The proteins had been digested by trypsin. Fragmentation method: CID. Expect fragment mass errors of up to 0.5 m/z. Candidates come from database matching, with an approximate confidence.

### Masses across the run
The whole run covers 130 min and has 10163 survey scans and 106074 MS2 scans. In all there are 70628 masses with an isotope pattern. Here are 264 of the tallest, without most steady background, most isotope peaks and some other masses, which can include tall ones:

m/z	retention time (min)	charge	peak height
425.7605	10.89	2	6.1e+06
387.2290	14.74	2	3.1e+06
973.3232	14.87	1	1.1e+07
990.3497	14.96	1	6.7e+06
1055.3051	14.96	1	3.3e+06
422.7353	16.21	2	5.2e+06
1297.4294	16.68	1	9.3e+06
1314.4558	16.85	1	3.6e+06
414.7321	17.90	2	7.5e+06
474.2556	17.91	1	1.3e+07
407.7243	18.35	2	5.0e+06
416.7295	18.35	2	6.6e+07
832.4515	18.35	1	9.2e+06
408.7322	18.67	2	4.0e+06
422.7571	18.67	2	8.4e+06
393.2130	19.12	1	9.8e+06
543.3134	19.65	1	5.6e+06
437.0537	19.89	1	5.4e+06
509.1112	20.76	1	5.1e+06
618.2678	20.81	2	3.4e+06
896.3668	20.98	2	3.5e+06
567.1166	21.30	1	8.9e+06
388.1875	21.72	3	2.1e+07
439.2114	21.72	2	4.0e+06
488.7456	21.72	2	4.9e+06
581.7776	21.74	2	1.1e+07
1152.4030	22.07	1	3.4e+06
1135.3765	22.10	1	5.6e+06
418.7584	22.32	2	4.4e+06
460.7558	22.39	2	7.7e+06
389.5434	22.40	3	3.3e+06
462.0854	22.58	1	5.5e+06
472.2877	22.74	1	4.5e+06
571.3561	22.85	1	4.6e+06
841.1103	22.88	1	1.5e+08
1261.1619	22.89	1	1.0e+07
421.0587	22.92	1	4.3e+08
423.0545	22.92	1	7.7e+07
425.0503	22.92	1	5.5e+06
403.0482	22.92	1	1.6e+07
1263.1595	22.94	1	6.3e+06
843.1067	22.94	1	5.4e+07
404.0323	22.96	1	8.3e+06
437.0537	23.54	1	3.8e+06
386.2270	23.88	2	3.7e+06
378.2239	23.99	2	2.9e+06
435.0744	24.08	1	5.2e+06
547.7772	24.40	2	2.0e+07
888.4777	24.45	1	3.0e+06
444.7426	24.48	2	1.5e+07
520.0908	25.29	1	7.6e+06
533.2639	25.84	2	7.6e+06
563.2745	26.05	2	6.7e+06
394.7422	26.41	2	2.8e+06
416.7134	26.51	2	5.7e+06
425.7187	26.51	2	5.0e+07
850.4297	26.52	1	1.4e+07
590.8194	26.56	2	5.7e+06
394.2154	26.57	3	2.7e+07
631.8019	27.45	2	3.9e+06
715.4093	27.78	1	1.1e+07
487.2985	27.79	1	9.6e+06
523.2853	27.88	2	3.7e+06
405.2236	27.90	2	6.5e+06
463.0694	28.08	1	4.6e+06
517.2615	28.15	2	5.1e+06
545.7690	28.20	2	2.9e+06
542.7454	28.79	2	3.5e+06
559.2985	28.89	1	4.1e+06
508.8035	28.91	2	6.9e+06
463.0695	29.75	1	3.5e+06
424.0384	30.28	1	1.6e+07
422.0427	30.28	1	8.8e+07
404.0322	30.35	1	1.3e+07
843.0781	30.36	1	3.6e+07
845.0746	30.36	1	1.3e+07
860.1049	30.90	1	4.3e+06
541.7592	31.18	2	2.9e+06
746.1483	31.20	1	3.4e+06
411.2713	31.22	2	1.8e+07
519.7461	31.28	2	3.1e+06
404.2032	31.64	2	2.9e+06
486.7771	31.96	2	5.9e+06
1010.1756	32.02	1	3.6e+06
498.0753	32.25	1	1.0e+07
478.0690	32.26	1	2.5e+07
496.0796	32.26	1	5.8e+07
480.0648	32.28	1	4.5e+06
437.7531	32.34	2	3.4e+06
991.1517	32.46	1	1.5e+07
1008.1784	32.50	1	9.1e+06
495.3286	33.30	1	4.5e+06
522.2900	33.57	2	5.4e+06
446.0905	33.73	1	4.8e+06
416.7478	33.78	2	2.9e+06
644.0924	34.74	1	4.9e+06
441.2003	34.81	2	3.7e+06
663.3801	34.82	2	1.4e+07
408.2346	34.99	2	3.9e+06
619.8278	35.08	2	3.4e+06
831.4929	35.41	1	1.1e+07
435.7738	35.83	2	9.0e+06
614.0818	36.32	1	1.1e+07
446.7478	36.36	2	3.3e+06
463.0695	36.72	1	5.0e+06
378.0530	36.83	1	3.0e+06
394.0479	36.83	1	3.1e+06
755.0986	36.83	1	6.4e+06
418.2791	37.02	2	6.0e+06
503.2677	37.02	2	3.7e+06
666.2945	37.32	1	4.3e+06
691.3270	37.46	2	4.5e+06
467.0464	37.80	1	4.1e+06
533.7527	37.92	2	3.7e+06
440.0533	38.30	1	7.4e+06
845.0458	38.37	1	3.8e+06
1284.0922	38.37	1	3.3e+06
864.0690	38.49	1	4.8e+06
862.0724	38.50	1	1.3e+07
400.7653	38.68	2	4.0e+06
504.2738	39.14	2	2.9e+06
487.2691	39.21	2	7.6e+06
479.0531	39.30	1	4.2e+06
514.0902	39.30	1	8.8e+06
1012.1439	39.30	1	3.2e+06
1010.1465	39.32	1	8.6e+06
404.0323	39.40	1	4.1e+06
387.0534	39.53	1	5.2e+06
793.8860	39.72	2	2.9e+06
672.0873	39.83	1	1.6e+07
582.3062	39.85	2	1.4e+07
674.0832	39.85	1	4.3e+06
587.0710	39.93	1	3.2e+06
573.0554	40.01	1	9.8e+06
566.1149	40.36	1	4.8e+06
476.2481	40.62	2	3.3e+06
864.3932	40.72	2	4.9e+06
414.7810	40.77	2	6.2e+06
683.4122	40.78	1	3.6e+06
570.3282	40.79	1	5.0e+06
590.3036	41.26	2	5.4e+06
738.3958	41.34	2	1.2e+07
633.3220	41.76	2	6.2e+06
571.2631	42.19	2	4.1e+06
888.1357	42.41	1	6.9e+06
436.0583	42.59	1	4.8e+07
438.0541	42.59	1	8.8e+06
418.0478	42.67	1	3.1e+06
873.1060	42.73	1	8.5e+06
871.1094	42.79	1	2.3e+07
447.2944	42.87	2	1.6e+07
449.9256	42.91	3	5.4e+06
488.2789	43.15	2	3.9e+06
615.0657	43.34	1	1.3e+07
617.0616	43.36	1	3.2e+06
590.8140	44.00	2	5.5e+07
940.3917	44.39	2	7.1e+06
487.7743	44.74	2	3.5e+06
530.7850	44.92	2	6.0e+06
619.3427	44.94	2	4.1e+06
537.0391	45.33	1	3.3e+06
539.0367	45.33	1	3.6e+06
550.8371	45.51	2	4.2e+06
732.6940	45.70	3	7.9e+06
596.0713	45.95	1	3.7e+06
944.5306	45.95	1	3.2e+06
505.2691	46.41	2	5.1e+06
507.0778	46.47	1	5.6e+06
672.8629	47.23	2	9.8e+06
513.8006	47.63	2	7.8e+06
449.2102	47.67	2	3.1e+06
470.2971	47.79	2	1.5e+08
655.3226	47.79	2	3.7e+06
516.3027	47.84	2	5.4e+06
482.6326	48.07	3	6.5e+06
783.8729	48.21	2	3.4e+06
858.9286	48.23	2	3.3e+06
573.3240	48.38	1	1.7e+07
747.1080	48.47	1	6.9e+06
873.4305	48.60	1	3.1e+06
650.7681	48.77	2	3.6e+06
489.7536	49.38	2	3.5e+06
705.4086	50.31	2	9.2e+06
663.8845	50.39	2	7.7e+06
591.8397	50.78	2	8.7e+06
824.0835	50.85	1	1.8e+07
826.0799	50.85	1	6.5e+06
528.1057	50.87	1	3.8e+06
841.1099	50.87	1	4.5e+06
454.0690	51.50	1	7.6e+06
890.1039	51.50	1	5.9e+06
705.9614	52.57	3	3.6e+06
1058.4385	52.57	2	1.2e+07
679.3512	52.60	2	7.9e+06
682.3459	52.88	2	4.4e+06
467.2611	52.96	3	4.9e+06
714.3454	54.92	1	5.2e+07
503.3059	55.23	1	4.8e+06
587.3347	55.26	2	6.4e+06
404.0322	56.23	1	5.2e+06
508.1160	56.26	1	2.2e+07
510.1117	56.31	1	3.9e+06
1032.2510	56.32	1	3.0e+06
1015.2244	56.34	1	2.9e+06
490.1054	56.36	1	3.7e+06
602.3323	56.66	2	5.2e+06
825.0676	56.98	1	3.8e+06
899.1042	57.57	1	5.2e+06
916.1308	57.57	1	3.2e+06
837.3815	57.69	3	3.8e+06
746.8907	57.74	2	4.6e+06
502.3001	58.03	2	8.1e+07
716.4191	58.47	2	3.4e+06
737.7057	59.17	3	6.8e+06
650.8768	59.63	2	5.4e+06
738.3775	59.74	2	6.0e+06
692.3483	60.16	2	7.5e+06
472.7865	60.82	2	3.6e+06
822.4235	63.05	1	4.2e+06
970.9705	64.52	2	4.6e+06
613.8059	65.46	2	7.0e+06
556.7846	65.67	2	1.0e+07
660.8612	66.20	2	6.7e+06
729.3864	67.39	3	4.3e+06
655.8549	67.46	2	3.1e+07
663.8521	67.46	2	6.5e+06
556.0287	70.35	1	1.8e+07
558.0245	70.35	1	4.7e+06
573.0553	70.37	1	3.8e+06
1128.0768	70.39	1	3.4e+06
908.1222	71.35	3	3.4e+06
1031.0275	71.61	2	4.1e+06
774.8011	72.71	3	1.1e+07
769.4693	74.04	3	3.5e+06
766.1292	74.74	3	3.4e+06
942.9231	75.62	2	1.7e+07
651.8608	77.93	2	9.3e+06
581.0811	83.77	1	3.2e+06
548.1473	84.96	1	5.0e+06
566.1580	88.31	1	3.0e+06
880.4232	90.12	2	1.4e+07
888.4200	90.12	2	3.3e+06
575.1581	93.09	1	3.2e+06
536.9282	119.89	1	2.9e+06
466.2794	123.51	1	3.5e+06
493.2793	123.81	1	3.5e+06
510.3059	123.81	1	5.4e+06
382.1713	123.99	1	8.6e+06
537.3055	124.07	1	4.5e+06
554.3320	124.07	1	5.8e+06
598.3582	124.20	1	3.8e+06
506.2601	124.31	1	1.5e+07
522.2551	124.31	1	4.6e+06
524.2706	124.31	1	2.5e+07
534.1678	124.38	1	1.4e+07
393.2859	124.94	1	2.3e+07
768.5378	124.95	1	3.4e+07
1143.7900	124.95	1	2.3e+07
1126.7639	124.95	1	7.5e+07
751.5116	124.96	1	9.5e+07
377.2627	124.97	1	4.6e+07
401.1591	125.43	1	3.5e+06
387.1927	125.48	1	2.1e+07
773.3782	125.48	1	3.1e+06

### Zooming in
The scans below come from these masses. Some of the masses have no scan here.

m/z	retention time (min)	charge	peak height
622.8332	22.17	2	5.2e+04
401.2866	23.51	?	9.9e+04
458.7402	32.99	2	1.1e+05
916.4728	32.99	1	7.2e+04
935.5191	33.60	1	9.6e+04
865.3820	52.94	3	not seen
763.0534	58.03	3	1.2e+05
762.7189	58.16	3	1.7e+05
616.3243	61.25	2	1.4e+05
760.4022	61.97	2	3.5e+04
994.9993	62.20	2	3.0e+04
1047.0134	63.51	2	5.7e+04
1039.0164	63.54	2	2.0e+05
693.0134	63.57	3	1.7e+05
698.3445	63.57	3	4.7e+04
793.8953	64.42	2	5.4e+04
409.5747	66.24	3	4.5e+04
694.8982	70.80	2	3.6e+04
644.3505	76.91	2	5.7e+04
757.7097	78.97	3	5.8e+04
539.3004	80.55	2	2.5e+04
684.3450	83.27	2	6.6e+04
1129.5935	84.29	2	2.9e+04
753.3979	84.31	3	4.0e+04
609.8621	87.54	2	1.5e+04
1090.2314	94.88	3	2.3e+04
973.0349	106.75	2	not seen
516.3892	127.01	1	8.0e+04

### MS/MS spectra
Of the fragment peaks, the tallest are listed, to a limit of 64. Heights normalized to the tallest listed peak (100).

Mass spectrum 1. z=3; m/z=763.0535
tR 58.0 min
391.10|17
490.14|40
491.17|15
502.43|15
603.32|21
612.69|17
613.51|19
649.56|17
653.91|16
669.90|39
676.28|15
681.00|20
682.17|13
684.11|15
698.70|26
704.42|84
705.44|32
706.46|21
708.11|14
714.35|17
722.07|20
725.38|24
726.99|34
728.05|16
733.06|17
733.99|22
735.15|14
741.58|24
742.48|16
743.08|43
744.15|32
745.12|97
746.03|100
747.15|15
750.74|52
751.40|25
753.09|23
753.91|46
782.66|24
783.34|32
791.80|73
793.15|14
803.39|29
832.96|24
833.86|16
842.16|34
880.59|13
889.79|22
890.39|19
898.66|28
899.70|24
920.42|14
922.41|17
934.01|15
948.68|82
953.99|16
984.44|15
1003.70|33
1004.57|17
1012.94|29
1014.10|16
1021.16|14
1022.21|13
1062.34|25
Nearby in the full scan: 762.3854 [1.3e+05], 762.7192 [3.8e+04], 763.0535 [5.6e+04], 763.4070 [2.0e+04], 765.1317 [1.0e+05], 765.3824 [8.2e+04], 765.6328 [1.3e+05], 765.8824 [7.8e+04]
Annotated peaks:
* 391.10 = y3
* 490.14 = y4
* 491.17 = y4 iso1
* 603.32 = y5
* 669.90 = y12++ or b12++
* 704.42 = y6
* 705.44 = y6 iso1
* 791.80 = b15++
* 803.39 = y7
* 842.16 = b16++
* 890.39 = y8
* 898.66 = b17++
* 1062.34 = y10
Suggested sequence: LQPHGEALTFEDGSVTLVESR selected as M+2 (very high)

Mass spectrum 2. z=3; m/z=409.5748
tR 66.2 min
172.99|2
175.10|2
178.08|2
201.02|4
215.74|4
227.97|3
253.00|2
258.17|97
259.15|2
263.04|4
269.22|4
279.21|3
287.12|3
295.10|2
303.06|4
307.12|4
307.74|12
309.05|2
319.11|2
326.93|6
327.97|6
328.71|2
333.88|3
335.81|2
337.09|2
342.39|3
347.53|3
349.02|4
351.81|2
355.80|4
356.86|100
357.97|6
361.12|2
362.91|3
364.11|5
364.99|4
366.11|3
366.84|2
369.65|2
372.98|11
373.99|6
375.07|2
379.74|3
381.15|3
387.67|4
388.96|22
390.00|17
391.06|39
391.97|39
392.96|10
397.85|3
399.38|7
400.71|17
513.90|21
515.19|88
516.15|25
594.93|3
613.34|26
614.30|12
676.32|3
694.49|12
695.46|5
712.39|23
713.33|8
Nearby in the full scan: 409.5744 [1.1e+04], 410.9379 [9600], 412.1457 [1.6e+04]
Annotated peaks:
* 175.10 = y1
* 201.02 = b2
* 258.17 = b5++ or y4++
* 303.06 = y2
* 307.74 = y5++
* 356.86 = b7++
* 513.90 = y9++
* 515.19 = y4
* 516.15 = y4 iso1
* 613.34 = b6
* 712.39 = b7
Suggested sequence: SILSLVVPDQR (very high)

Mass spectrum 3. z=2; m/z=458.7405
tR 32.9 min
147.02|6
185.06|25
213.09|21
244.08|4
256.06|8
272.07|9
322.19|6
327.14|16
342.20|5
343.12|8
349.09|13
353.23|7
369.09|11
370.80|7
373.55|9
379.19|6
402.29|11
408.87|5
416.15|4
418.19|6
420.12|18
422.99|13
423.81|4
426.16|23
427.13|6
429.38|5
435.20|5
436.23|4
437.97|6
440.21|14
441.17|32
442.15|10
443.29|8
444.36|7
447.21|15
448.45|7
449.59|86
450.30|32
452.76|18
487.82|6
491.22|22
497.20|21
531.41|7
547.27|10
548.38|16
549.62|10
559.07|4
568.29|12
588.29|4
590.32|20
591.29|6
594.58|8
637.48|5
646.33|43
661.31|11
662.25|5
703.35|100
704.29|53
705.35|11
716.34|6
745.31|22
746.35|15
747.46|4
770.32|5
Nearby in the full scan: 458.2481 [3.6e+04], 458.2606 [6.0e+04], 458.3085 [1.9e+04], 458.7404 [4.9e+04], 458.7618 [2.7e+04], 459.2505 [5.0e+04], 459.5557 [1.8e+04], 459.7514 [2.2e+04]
Annotated peaks:
* 147.02 = y1
* 185.06 = b2
* 256.06 = b3
* 327.14 = b4
* 349.09 = y3
* 402.29 = y9++
* 420.12 = y4
* 426.16 = b5
* 427.13 = b5 iso1
* 449.59 = p-H2O++
* 491.22 = y5
* 497.20 = b6
* 568.29 = b7
* 590.32 = y6
* 591.29 = y6 iso1
* 661.31 = y7
* 662.25 = y7 iso1
* 770.32 = b9
Suggested sequence: [Acetyl]-AAAAVAADSK (very high)

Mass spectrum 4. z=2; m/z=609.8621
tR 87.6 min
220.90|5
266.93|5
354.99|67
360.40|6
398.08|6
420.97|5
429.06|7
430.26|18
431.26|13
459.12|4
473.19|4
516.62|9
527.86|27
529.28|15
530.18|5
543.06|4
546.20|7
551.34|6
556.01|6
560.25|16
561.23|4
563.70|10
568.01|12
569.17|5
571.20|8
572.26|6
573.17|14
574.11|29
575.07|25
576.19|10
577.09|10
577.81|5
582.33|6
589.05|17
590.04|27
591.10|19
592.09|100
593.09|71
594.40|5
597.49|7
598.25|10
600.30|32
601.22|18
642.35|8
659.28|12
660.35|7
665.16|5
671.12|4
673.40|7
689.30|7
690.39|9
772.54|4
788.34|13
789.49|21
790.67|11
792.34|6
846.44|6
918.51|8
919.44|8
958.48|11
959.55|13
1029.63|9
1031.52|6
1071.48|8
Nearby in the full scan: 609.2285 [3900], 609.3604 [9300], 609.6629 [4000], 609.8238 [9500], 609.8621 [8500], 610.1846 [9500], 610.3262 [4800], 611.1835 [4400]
Annotated peaks:
* 429.06 = b4
* 430.26 = y4
* 529.28 = y5
* 530.18 = y5 iso1
* 600.30 = p-H2O++
* 642.35 = y6
* 689.30 = b6
* 772.54 = y7-NH3
* 788.34 = b7
* 789.49 = y7
* 790.67 = y7 iso1
* 918.51 = y8
* 958.48 = b9
* 1031.52 = y9
* 1071.48 = b10
Suggested sequence: ADLEFLVGLLK selected as M+1 (very high)

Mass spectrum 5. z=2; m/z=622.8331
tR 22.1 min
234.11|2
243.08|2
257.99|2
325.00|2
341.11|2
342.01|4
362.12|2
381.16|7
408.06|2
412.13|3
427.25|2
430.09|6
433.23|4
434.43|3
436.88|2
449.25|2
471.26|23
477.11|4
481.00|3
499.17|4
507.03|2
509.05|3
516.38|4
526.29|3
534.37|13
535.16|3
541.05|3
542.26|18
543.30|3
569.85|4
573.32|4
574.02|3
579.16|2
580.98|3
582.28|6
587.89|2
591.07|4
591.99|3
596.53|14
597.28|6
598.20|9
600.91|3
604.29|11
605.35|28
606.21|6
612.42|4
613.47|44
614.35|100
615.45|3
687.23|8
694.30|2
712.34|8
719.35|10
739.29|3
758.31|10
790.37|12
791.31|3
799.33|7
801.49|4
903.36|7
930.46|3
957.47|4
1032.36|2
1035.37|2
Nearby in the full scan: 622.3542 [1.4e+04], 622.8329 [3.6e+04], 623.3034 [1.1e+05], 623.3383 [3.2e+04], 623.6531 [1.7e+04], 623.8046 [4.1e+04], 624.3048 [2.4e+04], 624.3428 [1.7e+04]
Annotated peaks:
* 362.12 = y3
* 427.25 = a4
* 433.23 = y4
* 526.29 = b5
* 534.37 = y5
* 573.32 = y11++
* 605.35 = y6
* 606.21 = y6 iso1
* 613.47 = p-H2O++
* 694.30 = b7-NH3
* 719.35 = y7
* 790.37 = y8
* 791.31 = y8 iso1
Suggested sequence: VNQLANATANTK (very high)

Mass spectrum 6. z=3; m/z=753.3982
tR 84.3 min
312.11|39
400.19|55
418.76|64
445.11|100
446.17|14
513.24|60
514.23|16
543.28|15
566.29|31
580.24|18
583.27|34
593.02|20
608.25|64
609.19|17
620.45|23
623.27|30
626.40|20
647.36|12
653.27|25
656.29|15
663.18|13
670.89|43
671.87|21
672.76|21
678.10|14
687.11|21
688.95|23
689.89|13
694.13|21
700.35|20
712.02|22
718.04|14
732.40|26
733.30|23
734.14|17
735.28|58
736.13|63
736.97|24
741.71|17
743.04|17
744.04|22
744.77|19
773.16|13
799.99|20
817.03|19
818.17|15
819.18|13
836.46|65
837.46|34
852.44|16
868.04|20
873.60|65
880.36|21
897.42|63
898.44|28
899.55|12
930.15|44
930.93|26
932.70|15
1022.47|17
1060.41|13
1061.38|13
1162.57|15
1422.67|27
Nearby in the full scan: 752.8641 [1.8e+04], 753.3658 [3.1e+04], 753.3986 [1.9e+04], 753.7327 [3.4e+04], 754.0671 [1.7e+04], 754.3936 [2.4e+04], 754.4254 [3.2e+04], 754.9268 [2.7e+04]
Annotated peaks:
* 312.11 = b5++
* 400.19 = y3
* 418.76 = y7++
* 513.24 = y4
* 514.23 = y4 iso1
* 583.27 = b11++ or y11++
* 623.27 = b5
* 626.40 = y5
* 647.36 = b13++
* 712.02 = b14++
* 817.03 = b16++
* 836.46 = y7
* 837.46 = y7 iso1
* 852.44 = a8
* 868.04 = y17++
* 873.60 = b17++
* 880.36 = b8
* 930.15 = b18++
* 1022.47 = y9
* 1422.67 = b14
Suggested sequence: FNDFVGSLDVAAGEPLLLPQR (high)

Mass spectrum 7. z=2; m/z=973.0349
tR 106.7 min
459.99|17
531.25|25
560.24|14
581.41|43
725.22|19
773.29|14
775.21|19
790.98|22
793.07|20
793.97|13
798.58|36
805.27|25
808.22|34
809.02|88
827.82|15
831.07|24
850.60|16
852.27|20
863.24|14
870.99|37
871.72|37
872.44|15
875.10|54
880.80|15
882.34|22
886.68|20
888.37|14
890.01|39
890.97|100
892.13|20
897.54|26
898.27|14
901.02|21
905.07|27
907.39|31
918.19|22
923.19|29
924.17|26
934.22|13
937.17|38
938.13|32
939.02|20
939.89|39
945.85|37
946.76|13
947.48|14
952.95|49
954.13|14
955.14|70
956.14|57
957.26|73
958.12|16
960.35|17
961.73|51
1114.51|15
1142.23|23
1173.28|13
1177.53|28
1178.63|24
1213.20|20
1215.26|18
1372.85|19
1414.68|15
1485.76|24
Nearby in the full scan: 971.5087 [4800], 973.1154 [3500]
Annotated peaks:
* 531.25 = y6
* 773.29 = y8
* 886.68 = y9
* 960.35 = b9
* 1114.51 = y11
* 1414.68 = b13
* 1485.76 = b14
Suggested sequence: AVLEYLAAEVLELAGNAAK (low)

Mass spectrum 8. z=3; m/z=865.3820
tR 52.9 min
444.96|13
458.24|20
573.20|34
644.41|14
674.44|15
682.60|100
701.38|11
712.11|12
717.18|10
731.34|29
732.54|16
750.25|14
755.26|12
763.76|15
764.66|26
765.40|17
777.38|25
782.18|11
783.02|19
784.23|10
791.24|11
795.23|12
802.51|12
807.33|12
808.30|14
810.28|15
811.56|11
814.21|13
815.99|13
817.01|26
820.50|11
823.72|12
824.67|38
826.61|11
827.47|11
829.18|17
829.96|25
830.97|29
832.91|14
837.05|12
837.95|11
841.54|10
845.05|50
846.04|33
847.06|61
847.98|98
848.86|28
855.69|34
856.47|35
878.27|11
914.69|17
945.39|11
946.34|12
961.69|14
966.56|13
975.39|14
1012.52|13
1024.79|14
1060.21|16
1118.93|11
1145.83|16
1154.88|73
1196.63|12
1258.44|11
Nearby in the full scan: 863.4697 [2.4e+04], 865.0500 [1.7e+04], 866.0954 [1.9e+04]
Annotated peaks:
* 458.24 = y4
* 573.20 = y5
* 644.41 = y6
* 731.34 = y7
* 791.24 = b8
* 802.51 = y8
* 824.67 = b16++
* 878.27 = b9
* 945.39 = y19++
* 946.34 = y10
* 966.56 = b20-H2O++
* 975.39 = b20++
* 1024.79 = y21++
* 1154.88 = y23++
Suggested sequence: DAVPYGTSSYGPSYDSSGASADPSVR selected as M+1 (high)

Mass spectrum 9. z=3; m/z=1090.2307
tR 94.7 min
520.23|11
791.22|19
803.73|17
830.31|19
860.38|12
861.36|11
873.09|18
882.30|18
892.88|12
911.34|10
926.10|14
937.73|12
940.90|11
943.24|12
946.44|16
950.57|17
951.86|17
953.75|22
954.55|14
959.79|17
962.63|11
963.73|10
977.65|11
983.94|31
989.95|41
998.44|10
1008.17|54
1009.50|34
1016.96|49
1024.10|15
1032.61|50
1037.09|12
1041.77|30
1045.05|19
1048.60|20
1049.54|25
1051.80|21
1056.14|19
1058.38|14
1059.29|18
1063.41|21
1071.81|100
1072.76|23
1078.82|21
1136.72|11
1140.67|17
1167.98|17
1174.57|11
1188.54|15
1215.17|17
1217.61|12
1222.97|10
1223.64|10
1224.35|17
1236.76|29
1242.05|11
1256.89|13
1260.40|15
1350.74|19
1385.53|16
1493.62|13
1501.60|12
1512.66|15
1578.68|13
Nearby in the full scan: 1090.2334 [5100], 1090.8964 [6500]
Annotated peaks:
* 911.34 = y17++
* 959.79 = y18++
* 1008.17 = y19-H2O++
* 1016.96 = y19++
* 1136.72 = b12
* 1174.57 = y11
* 1222.97 = y23++
* 1350.74 = b14
Suggested sequence: GQGTGPVLIVTLVDPETESSINAAMLEEGLAR selected as M+1 (low)

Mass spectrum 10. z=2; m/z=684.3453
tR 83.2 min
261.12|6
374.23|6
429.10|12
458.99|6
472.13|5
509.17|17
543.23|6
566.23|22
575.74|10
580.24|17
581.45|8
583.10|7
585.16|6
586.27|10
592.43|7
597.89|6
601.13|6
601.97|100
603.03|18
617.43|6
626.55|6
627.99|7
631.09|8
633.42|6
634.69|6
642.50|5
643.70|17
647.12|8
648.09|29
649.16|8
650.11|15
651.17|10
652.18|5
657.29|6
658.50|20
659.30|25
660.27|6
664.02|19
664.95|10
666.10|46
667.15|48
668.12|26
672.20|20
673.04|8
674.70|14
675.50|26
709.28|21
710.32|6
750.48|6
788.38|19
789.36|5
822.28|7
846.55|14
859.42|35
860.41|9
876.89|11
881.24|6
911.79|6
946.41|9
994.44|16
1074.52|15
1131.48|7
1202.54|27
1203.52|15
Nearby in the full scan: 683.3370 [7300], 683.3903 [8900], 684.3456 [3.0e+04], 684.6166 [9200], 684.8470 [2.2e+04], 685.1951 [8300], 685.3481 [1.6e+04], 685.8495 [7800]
Annotated peaks:
* 261.12 = b2
* 374.23 = b3
* 509.17 = y5
* 580.24 = y6
* 659.30 = b6
* 660.27 = b6 iso1
* 675.50 = p-H2O++
* 709.28 = y7
* 710.32 = y7 iso1
* 788.38 = b7
* 789.36 = b7 iso1
* 822.28 = y8
* 859.42 = b8
* 860.41 = b8 iso1
* 946.41 = b9
* 994.44 = y10
* 1074.52 = b10
* 1131.48 = b11
* 1202.54 = b12
Suggested sequence: FLIGDIEASQGAF (very high)

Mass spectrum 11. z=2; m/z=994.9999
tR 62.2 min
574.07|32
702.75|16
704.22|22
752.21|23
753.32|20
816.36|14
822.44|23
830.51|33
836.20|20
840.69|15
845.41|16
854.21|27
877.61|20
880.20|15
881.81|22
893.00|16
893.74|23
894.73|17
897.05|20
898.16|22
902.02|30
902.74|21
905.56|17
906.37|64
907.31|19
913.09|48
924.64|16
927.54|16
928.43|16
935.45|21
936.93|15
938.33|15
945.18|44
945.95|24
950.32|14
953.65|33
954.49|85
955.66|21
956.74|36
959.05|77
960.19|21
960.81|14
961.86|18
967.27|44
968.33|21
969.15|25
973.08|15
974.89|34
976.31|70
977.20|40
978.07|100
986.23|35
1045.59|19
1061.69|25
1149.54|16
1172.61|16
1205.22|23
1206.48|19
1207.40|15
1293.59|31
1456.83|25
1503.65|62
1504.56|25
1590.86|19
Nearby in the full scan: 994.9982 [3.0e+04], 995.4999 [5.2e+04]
Annotated peaks:
* 822.44 = b9-H2O
* 845.41 = y15++
* 906.37 = y7
* 907.31 = y7 iso1
* 986.23 = p-H2O++
* 1149.54 = y9
* 1206.48 = y10
* 1207.40 = y10 iso1
* 1293.59 = y11
* 1456.83 = b14
* 1503.65 = y13
* 1504.56 = y13 iso1
* 1590.86 = y14
Suggested sequence: LSVVSPLSGDQPLYNEDR (very high)

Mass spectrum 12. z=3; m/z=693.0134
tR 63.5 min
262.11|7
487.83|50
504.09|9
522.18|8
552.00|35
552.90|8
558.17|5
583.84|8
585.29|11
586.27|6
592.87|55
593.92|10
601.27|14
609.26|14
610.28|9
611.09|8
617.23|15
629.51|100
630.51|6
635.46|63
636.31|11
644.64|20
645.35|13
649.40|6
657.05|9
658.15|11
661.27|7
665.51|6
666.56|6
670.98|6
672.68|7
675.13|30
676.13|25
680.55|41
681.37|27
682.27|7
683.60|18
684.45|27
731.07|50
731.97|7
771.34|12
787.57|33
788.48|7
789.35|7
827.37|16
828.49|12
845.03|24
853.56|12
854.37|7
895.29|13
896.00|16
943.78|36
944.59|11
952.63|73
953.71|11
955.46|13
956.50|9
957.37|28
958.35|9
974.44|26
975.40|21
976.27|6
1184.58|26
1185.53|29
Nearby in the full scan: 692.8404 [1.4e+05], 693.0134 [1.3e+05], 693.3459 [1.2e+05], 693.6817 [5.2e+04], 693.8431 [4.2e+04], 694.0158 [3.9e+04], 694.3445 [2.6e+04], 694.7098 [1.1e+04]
Annotated peaks:
* 487.83 = y13+++ or y8++
* 504.09 = b4
* 552.00 = y9++
* 585.29 = y5
* 586.27 = y5 iso1
* 601.27 = y10++ or b11++
* 617.23 = b5
* 635.46 = y17+++
* 644.64 = y11++
* 665.51 = b12++
* 680.55 = y12++
* 731.07 = y13++
* 771.34 = b7-H2O
* 787.57 = y14++
* 789.35 = b7
* 845.03 = b15++ or y15++
* 895.29 = y16++
* 952.63 = y17++
* 957.37 = y8-NH3 or b9-H2O
* 974.44 = y8
Suggested sequence: [Acetyl]-MNTDITASVKPEYPVVDR (very high)

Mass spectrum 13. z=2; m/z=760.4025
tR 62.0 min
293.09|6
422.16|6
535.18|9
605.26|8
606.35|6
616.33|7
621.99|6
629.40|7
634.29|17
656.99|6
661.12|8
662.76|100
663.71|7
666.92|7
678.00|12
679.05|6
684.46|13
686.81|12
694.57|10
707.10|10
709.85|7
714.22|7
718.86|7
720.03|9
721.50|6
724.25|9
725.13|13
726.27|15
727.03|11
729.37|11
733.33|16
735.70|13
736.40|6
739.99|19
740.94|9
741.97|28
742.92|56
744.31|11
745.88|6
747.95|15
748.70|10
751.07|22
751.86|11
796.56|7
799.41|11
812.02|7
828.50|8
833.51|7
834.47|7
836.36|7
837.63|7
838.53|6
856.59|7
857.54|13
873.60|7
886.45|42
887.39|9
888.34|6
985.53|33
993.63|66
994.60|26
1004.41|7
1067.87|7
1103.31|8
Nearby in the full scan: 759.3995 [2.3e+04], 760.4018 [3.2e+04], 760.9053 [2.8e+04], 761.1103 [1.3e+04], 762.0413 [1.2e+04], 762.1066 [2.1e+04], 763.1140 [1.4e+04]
Annotated peaks:
* 293.09 = b2
* 422.16 = b3
* 535.18 = b4
* 616.33 = b5-H2O
* 634.29 = b5
* 684.46 = y6
* 799.41 = y7
* 836.36 = b7
* 886.45 = y8
* 887.39 = y8 iso1
* 985.53 = y9
Suggested sequence: YEEIVSDPLTVVR (very high)

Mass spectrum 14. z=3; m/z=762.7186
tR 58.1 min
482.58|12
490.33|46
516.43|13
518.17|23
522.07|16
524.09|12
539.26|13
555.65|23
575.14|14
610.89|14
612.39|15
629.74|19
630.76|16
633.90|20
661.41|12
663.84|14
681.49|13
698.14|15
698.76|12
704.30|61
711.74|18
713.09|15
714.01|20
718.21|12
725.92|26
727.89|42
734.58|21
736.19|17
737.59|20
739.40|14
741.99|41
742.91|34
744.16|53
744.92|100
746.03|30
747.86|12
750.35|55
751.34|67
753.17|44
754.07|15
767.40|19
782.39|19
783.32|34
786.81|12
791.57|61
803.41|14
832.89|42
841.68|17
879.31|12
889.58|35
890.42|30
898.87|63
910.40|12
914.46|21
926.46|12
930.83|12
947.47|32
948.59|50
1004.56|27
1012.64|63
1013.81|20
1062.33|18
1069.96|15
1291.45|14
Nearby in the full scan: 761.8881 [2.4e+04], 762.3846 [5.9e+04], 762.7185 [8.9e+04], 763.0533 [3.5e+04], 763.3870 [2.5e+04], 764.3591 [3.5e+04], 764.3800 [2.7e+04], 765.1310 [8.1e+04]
Annotated peaks:
* 490.33 = y4
* 612.39 = b11++
* 698.76 = b13++
* 704.30 = y6
* 741.99 = b14++
* 782.39 = b15-H2O++
* 791.57 = b15++
* 803.41 = y7
* 832.89 = b16-H2O++
* 889.58 = b17-H2O++
* 890.42 = y8
* 898.87 = b17++
* 947.47 = y9 or b9
* 1012.64 = b19++
Suggested sequence: LQPHGEALTFEDGSVTLVESR selected as M+1 (high)

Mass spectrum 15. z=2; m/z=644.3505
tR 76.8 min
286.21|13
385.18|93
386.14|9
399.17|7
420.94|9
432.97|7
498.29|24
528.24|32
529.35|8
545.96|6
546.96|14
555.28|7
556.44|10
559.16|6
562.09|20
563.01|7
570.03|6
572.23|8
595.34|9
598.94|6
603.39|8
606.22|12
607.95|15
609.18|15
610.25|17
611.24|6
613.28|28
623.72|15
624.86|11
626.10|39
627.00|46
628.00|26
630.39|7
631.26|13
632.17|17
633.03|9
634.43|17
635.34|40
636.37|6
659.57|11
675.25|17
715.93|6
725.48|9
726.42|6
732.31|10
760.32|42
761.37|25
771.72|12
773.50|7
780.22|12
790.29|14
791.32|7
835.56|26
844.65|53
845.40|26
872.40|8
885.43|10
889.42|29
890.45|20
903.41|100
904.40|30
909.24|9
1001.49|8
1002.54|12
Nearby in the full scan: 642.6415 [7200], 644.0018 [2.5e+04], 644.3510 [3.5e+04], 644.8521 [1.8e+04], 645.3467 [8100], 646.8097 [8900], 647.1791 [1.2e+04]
Annotated peaks:
* 286.21 = b3
* 385.18 = y3
* 386.14 = y3 iso1
* 399.17 = b4
* 498.29 = y4
* 528.24 = b5
* 529.35 = b5 iso1
* 559.16 = y9++
* 595.34 = y5-H2O
* 613.28 = y5
* 635.34 = p-H2O++
* 675.25 = b6
* 760.32 = y6
* 761.37 = y6 iso1
* 790.29 = b7
* 791.32 = b7 iso1
* 872.40 = y7-NH3
* 885.43 = b8-H2O
* 889.42 = y7
* 890.45 = y7 iso1
* 903.41 = b8
* 904.40 = b8 iso1
* 1002.54 = y8
Suggested sequence: GLDLEFDIPLR (very high)

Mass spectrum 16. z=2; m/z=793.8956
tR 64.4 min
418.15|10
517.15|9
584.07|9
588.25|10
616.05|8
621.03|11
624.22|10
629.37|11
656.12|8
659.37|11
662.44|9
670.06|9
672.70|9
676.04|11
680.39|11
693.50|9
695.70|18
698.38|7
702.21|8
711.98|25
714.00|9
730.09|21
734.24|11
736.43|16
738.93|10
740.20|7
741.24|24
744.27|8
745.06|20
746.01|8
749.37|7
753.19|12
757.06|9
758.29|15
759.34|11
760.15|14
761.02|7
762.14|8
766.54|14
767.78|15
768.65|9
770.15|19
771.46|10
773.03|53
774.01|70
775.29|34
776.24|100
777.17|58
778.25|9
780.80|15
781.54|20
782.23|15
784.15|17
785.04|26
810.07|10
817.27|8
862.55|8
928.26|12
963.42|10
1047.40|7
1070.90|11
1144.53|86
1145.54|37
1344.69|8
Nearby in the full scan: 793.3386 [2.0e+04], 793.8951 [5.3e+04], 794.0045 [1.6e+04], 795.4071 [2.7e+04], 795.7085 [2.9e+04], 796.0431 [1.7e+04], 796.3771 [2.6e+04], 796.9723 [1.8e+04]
Annotated peaks:
* 418.15 = y4
* 517.15 = y5
* 588.25 = y6
* 629.37 = y13++
* 659.37 = y7
* 672.70 = y14++
* 698.38 = a7
* 730.09 = y8
* 785.04 = p-H2O++
* 928.26 = b9
* 1047.40 = y11
* 1144.53 = y12
* 1145.54 = y12 iso1
* 1344.69 = y14
Suggested sequence: LESLPADMAAAVEGGR (very high)

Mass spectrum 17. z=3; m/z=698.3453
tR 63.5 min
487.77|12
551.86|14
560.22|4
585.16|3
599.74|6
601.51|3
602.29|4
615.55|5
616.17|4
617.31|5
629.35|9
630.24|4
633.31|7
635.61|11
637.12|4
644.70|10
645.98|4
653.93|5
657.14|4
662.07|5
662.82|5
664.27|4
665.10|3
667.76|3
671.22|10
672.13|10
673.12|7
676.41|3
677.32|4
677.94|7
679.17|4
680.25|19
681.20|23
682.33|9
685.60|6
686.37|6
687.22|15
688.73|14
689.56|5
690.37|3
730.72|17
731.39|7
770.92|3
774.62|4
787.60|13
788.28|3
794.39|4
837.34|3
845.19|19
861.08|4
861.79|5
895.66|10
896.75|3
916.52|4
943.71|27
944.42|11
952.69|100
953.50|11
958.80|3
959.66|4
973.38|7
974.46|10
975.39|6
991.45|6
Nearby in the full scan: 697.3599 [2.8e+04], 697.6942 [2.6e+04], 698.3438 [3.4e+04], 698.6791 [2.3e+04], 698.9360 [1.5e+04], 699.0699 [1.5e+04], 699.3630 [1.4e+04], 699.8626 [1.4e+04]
Against scan 12, this peptide measures about 16.00 Da heavier. Shared peaks include that scan's y8, y11++, y12++, y14++, y16++ and y17++. Shifted by that mass: that scan's b5 to 633.31.
Annotated peaks:
* 633.31 = b5
* 644.70 = y11++
* 680.25 = y12++
* 787.60 = y14++
* 845.19 = y15++
* 895.66 = y16++
* 943.71 = y17-H2O++
* 952.69 = y17++
* 974.46 = y8
* 975.39 = y8 iso1
* 991.45 = b9
Suggested sequence: [Acetyl]-M[Oxidation]NTDITASVKPEYPVVDR (very high)

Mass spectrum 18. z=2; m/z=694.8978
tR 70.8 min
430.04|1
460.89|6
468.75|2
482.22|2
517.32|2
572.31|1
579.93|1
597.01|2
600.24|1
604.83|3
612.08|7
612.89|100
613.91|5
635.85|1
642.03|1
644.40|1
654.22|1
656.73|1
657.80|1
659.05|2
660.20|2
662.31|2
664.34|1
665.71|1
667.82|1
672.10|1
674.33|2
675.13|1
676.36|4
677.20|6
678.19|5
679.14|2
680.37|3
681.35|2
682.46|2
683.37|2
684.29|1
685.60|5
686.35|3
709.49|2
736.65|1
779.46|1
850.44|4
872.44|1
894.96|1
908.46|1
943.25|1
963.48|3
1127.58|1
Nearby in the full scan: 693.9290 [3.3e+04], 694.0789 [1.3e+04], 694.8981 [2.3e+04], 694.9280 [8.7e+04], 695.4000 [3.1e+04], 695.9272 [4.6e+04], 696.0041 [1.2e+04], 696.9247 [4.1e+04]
Annotated peaks:
* 680.37 = y6
* 850.44 = y8
* 963.48 = y9
Suggested sequence: GPASLLAVYAIASR (high)

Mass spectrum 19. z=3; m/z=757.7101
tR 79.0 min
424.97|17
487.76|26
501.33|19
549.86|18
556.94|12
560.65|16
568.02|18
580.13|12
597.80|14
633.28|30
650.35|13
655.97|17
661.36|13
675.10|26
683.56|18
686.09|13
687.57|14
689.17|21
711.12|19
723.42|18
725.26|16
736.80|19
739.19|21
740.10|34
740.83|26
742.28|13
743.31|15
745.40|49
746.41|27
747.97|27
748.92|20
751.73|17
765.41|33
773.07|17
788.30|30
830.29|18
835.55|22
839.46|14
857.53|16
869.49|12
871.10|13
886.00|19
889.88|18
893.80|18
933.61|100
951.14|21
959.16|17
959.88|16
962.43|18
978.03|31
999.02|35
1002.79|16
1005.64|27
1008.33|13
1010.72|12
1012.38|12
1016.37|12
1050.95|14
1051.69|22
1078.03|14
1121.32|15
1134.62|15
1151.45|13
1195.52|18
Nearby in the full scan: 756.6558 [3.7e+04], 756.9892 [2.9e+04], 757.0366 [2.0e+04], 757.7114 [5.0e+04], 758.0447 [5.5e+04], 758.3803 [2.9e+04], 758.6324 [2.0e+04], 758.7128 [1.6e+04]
Annotated peaks:
* 501.33 = y4
* 661.36 = y11++
* 765.41 = y6
* 835.55 = b14++
* 886.00 = b15++
* 933.61 = b16-H2O++
* 951.14 = y15++
* 999.02 = b17++
* 1050.95 = y17++
* 1151.45 = y9
Suggested sequence: VAAEETWYGIEQEYTLLQK (very high)

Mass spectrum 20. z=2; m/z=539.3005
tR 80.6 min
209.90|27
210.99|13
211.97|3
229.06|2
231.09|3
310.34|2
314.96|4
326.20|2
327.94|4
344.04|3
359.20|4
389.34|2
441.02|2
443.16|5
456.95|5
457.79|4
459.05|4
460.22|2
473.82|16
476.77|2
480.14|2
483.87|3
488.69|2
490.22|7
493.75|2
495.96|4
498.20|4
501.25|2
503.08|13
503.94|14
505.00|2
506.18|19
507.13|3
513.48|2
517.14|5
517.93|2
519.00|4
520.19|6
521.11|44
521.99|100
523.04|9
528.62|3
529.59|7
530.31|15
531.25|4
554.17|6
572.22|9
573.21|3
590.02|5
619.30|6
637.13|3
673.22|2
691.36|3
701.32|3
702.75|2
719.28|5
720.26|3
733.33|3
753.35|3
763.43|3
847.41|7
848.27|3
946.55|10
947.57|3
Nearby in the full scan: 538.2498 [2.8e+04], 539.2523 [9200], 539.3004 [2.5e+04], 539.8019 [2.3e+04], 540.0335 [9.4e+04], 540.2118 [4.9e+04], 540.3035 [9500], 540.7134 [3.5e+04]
Annotated peaks:
* 231.09 = y2
* 344.04 = a4
* 359.20 = y3
* 459.05 = b5
* 506.18 = y4
* 507.13 = y4 iso1
* 530.31 = p-H2O++
* 554.17 = b6-H2O
* 572.22 = b6
* 573.21 = b6 iso1
* 619.30 = y5
* 691.36 = a7
* 701.32 = b7-H2O
* 719.28 = b7
* 720.26 = b7 iso1
* 763.43 = y7
* 847.41 = b8
* 848.27 = b8 iso1
* 946.55 = b9
* 947.57 = b9 iso1
Suggested sequence: SQVGSIFQVL (very high)

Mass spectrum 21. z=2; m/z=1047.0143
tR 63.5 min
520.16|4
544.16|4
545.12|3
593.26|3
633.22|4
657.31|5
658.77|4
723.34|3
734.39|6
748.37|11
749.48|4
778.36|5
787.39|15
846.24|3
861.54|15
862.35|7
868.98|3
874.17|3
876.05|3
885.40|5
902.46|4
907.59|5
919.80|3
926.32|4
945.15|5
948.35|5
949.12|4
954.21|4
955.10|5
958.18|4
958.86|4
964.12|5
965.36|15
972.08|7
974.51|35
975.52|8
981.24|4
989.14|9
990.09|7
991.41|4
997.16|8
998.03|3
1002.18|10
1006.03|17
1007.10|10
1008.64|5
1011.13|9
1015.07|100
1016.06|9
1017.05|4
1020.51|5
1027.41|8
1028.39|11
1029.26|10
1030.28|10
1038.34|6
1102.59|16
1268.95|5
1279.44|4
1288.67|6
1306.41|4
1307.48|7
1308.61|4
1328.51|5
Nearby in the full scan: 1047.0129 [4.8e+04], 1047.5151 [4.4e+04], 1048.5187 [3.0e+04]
The same neutral mass as scan 17, at another charge and at about the same time. The peaks in common include that scan's b5, b9 and y8.
Annotated peaks:
* 520.16 = b4
* 633.22 = b5
* 734.39 = b6
* 748.37 = y6
* 749.48 = y6 iso1
* 787.39 = b7-H2O or y14++
* 974.51 = y8
* 975.52 = y8 iso1
* 991.41 = b9
* 1102.59 = y9
* 1288.67 = y11
* 1328.51 = b12-NH3
Suggested sequence: [Acetyl]-M[Oxidation]NTDITASVKPEYPVVDR (high)

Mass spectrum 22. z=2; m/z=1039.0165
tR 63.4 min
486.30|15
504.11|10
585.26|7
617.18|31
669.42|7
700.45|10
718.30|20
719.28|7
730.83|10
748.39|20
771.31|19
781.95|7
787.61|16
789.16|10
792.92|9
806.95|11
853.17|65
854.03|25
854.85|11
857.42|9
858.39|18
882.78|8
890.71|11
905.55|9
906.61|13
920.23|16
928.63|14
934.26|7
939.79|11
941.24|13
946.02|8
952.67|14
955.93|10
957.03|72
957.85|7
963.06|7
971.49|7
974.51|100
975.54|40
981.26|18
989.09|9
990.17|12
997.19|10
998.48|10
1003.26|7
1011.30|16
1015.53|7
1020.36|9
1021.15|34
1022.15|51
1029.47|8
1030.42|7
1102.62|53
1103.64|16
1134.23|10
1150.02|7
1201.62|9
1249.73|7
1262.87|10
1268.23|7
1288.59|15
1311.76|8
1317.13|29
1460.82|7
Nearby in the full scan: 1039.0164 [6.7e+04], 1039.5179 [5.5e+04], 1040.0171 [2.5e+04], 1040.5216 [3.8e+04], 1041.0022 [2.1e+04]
Same neutral mass as scan 12, at another charge and at about the same time. Recurring here: that scan's b4, b5, b7, y5, y8, y13++, y14++ and y17++.
Annotated peaks:
* 486.30 = b4-H2O
* 504.11 = b4
* 585.26 = y5
* 617.18 = b5
* 700.45 = b6-H2O
* 718.30 = b6
* 719.28 = b6 iso1
* 730.83 = y13++
* 748.39 = y6
* 771.31 = b7-H2O
* 787.61 = y14++
* 789.16 = b7
* 858.39 = b8-H2O
* 952.67 = y17++
* 974.51 = y8
* 1102.62 = y9
* 1201.62 = y10
* 1288.59 = y11
* 1311.76 = b12-H2O
* 1460.82 = y13
Suggested sequence: [Acetyl]-MNTDITASVKPEYPVVDR (very high)

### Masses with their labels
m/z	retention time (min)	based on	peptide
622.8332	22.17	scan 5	VNQLANATANTK
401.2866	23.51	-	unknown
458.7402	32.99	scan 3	[Acetyl]-AAAAVAADSK
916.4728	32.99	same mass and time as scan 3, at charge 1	[Acetyl]-AAAAVAADSK
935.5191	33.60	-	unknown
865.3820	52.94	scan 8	DAVPYGTSSYGPSYDSSGASADPSVR selected as M+1
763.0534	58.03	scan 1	LQPHGEALTFEDGSVTLVESR selected as M+2
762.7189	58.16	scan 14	LQPHGEALTFEDGSVTLVESR selected as M+1
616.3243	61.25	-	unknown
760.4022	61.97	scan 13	YEEIVSDPLTVVR
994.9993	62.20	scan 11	LSVVSPLSGDQPLYNEDR
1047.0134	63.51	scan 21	[Acetyl]-M[Oxidation]NTDITASVKPEYPVVDR
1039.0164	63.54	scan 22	[Acetyl]-MNTDITASVKPEYPVVDR
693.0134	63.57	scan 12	[Acetyl]-MNTDITASVKPEYPVVDR
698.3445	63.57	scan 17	[Acetyl]-M[Oxidation]NTDITASVKPEYPVVDR
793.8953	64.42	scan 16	LESLPADMAAAVEGGR
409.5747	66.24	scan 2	SILSLVVPDQR
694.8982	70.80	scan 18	GPASLLAVYAIASR
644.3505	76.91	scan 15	GLDLEFDIPLR
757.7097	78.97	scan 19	VAAEETWYGIEQEYTLLQK
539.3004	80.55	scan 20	SQVGSIFQVL
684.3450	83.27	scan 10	FLIGDIEASQGAF
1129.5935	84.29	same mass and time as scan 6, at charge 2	FNDFVGSLDVAAGEPLLLPQR
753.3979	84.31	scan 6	FNDFVGSLDVAAGEPLLLPQR
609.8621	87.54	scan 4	ADLEFLVGLLK selected as M+1
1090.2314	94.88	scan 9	GQGTGPVLIVTLVDPETESSINAAMLEEGLAR selected as M+1 (uncertain)
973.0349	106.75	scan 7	AVLEYLAAEVLELAGNAAK (only a guess)
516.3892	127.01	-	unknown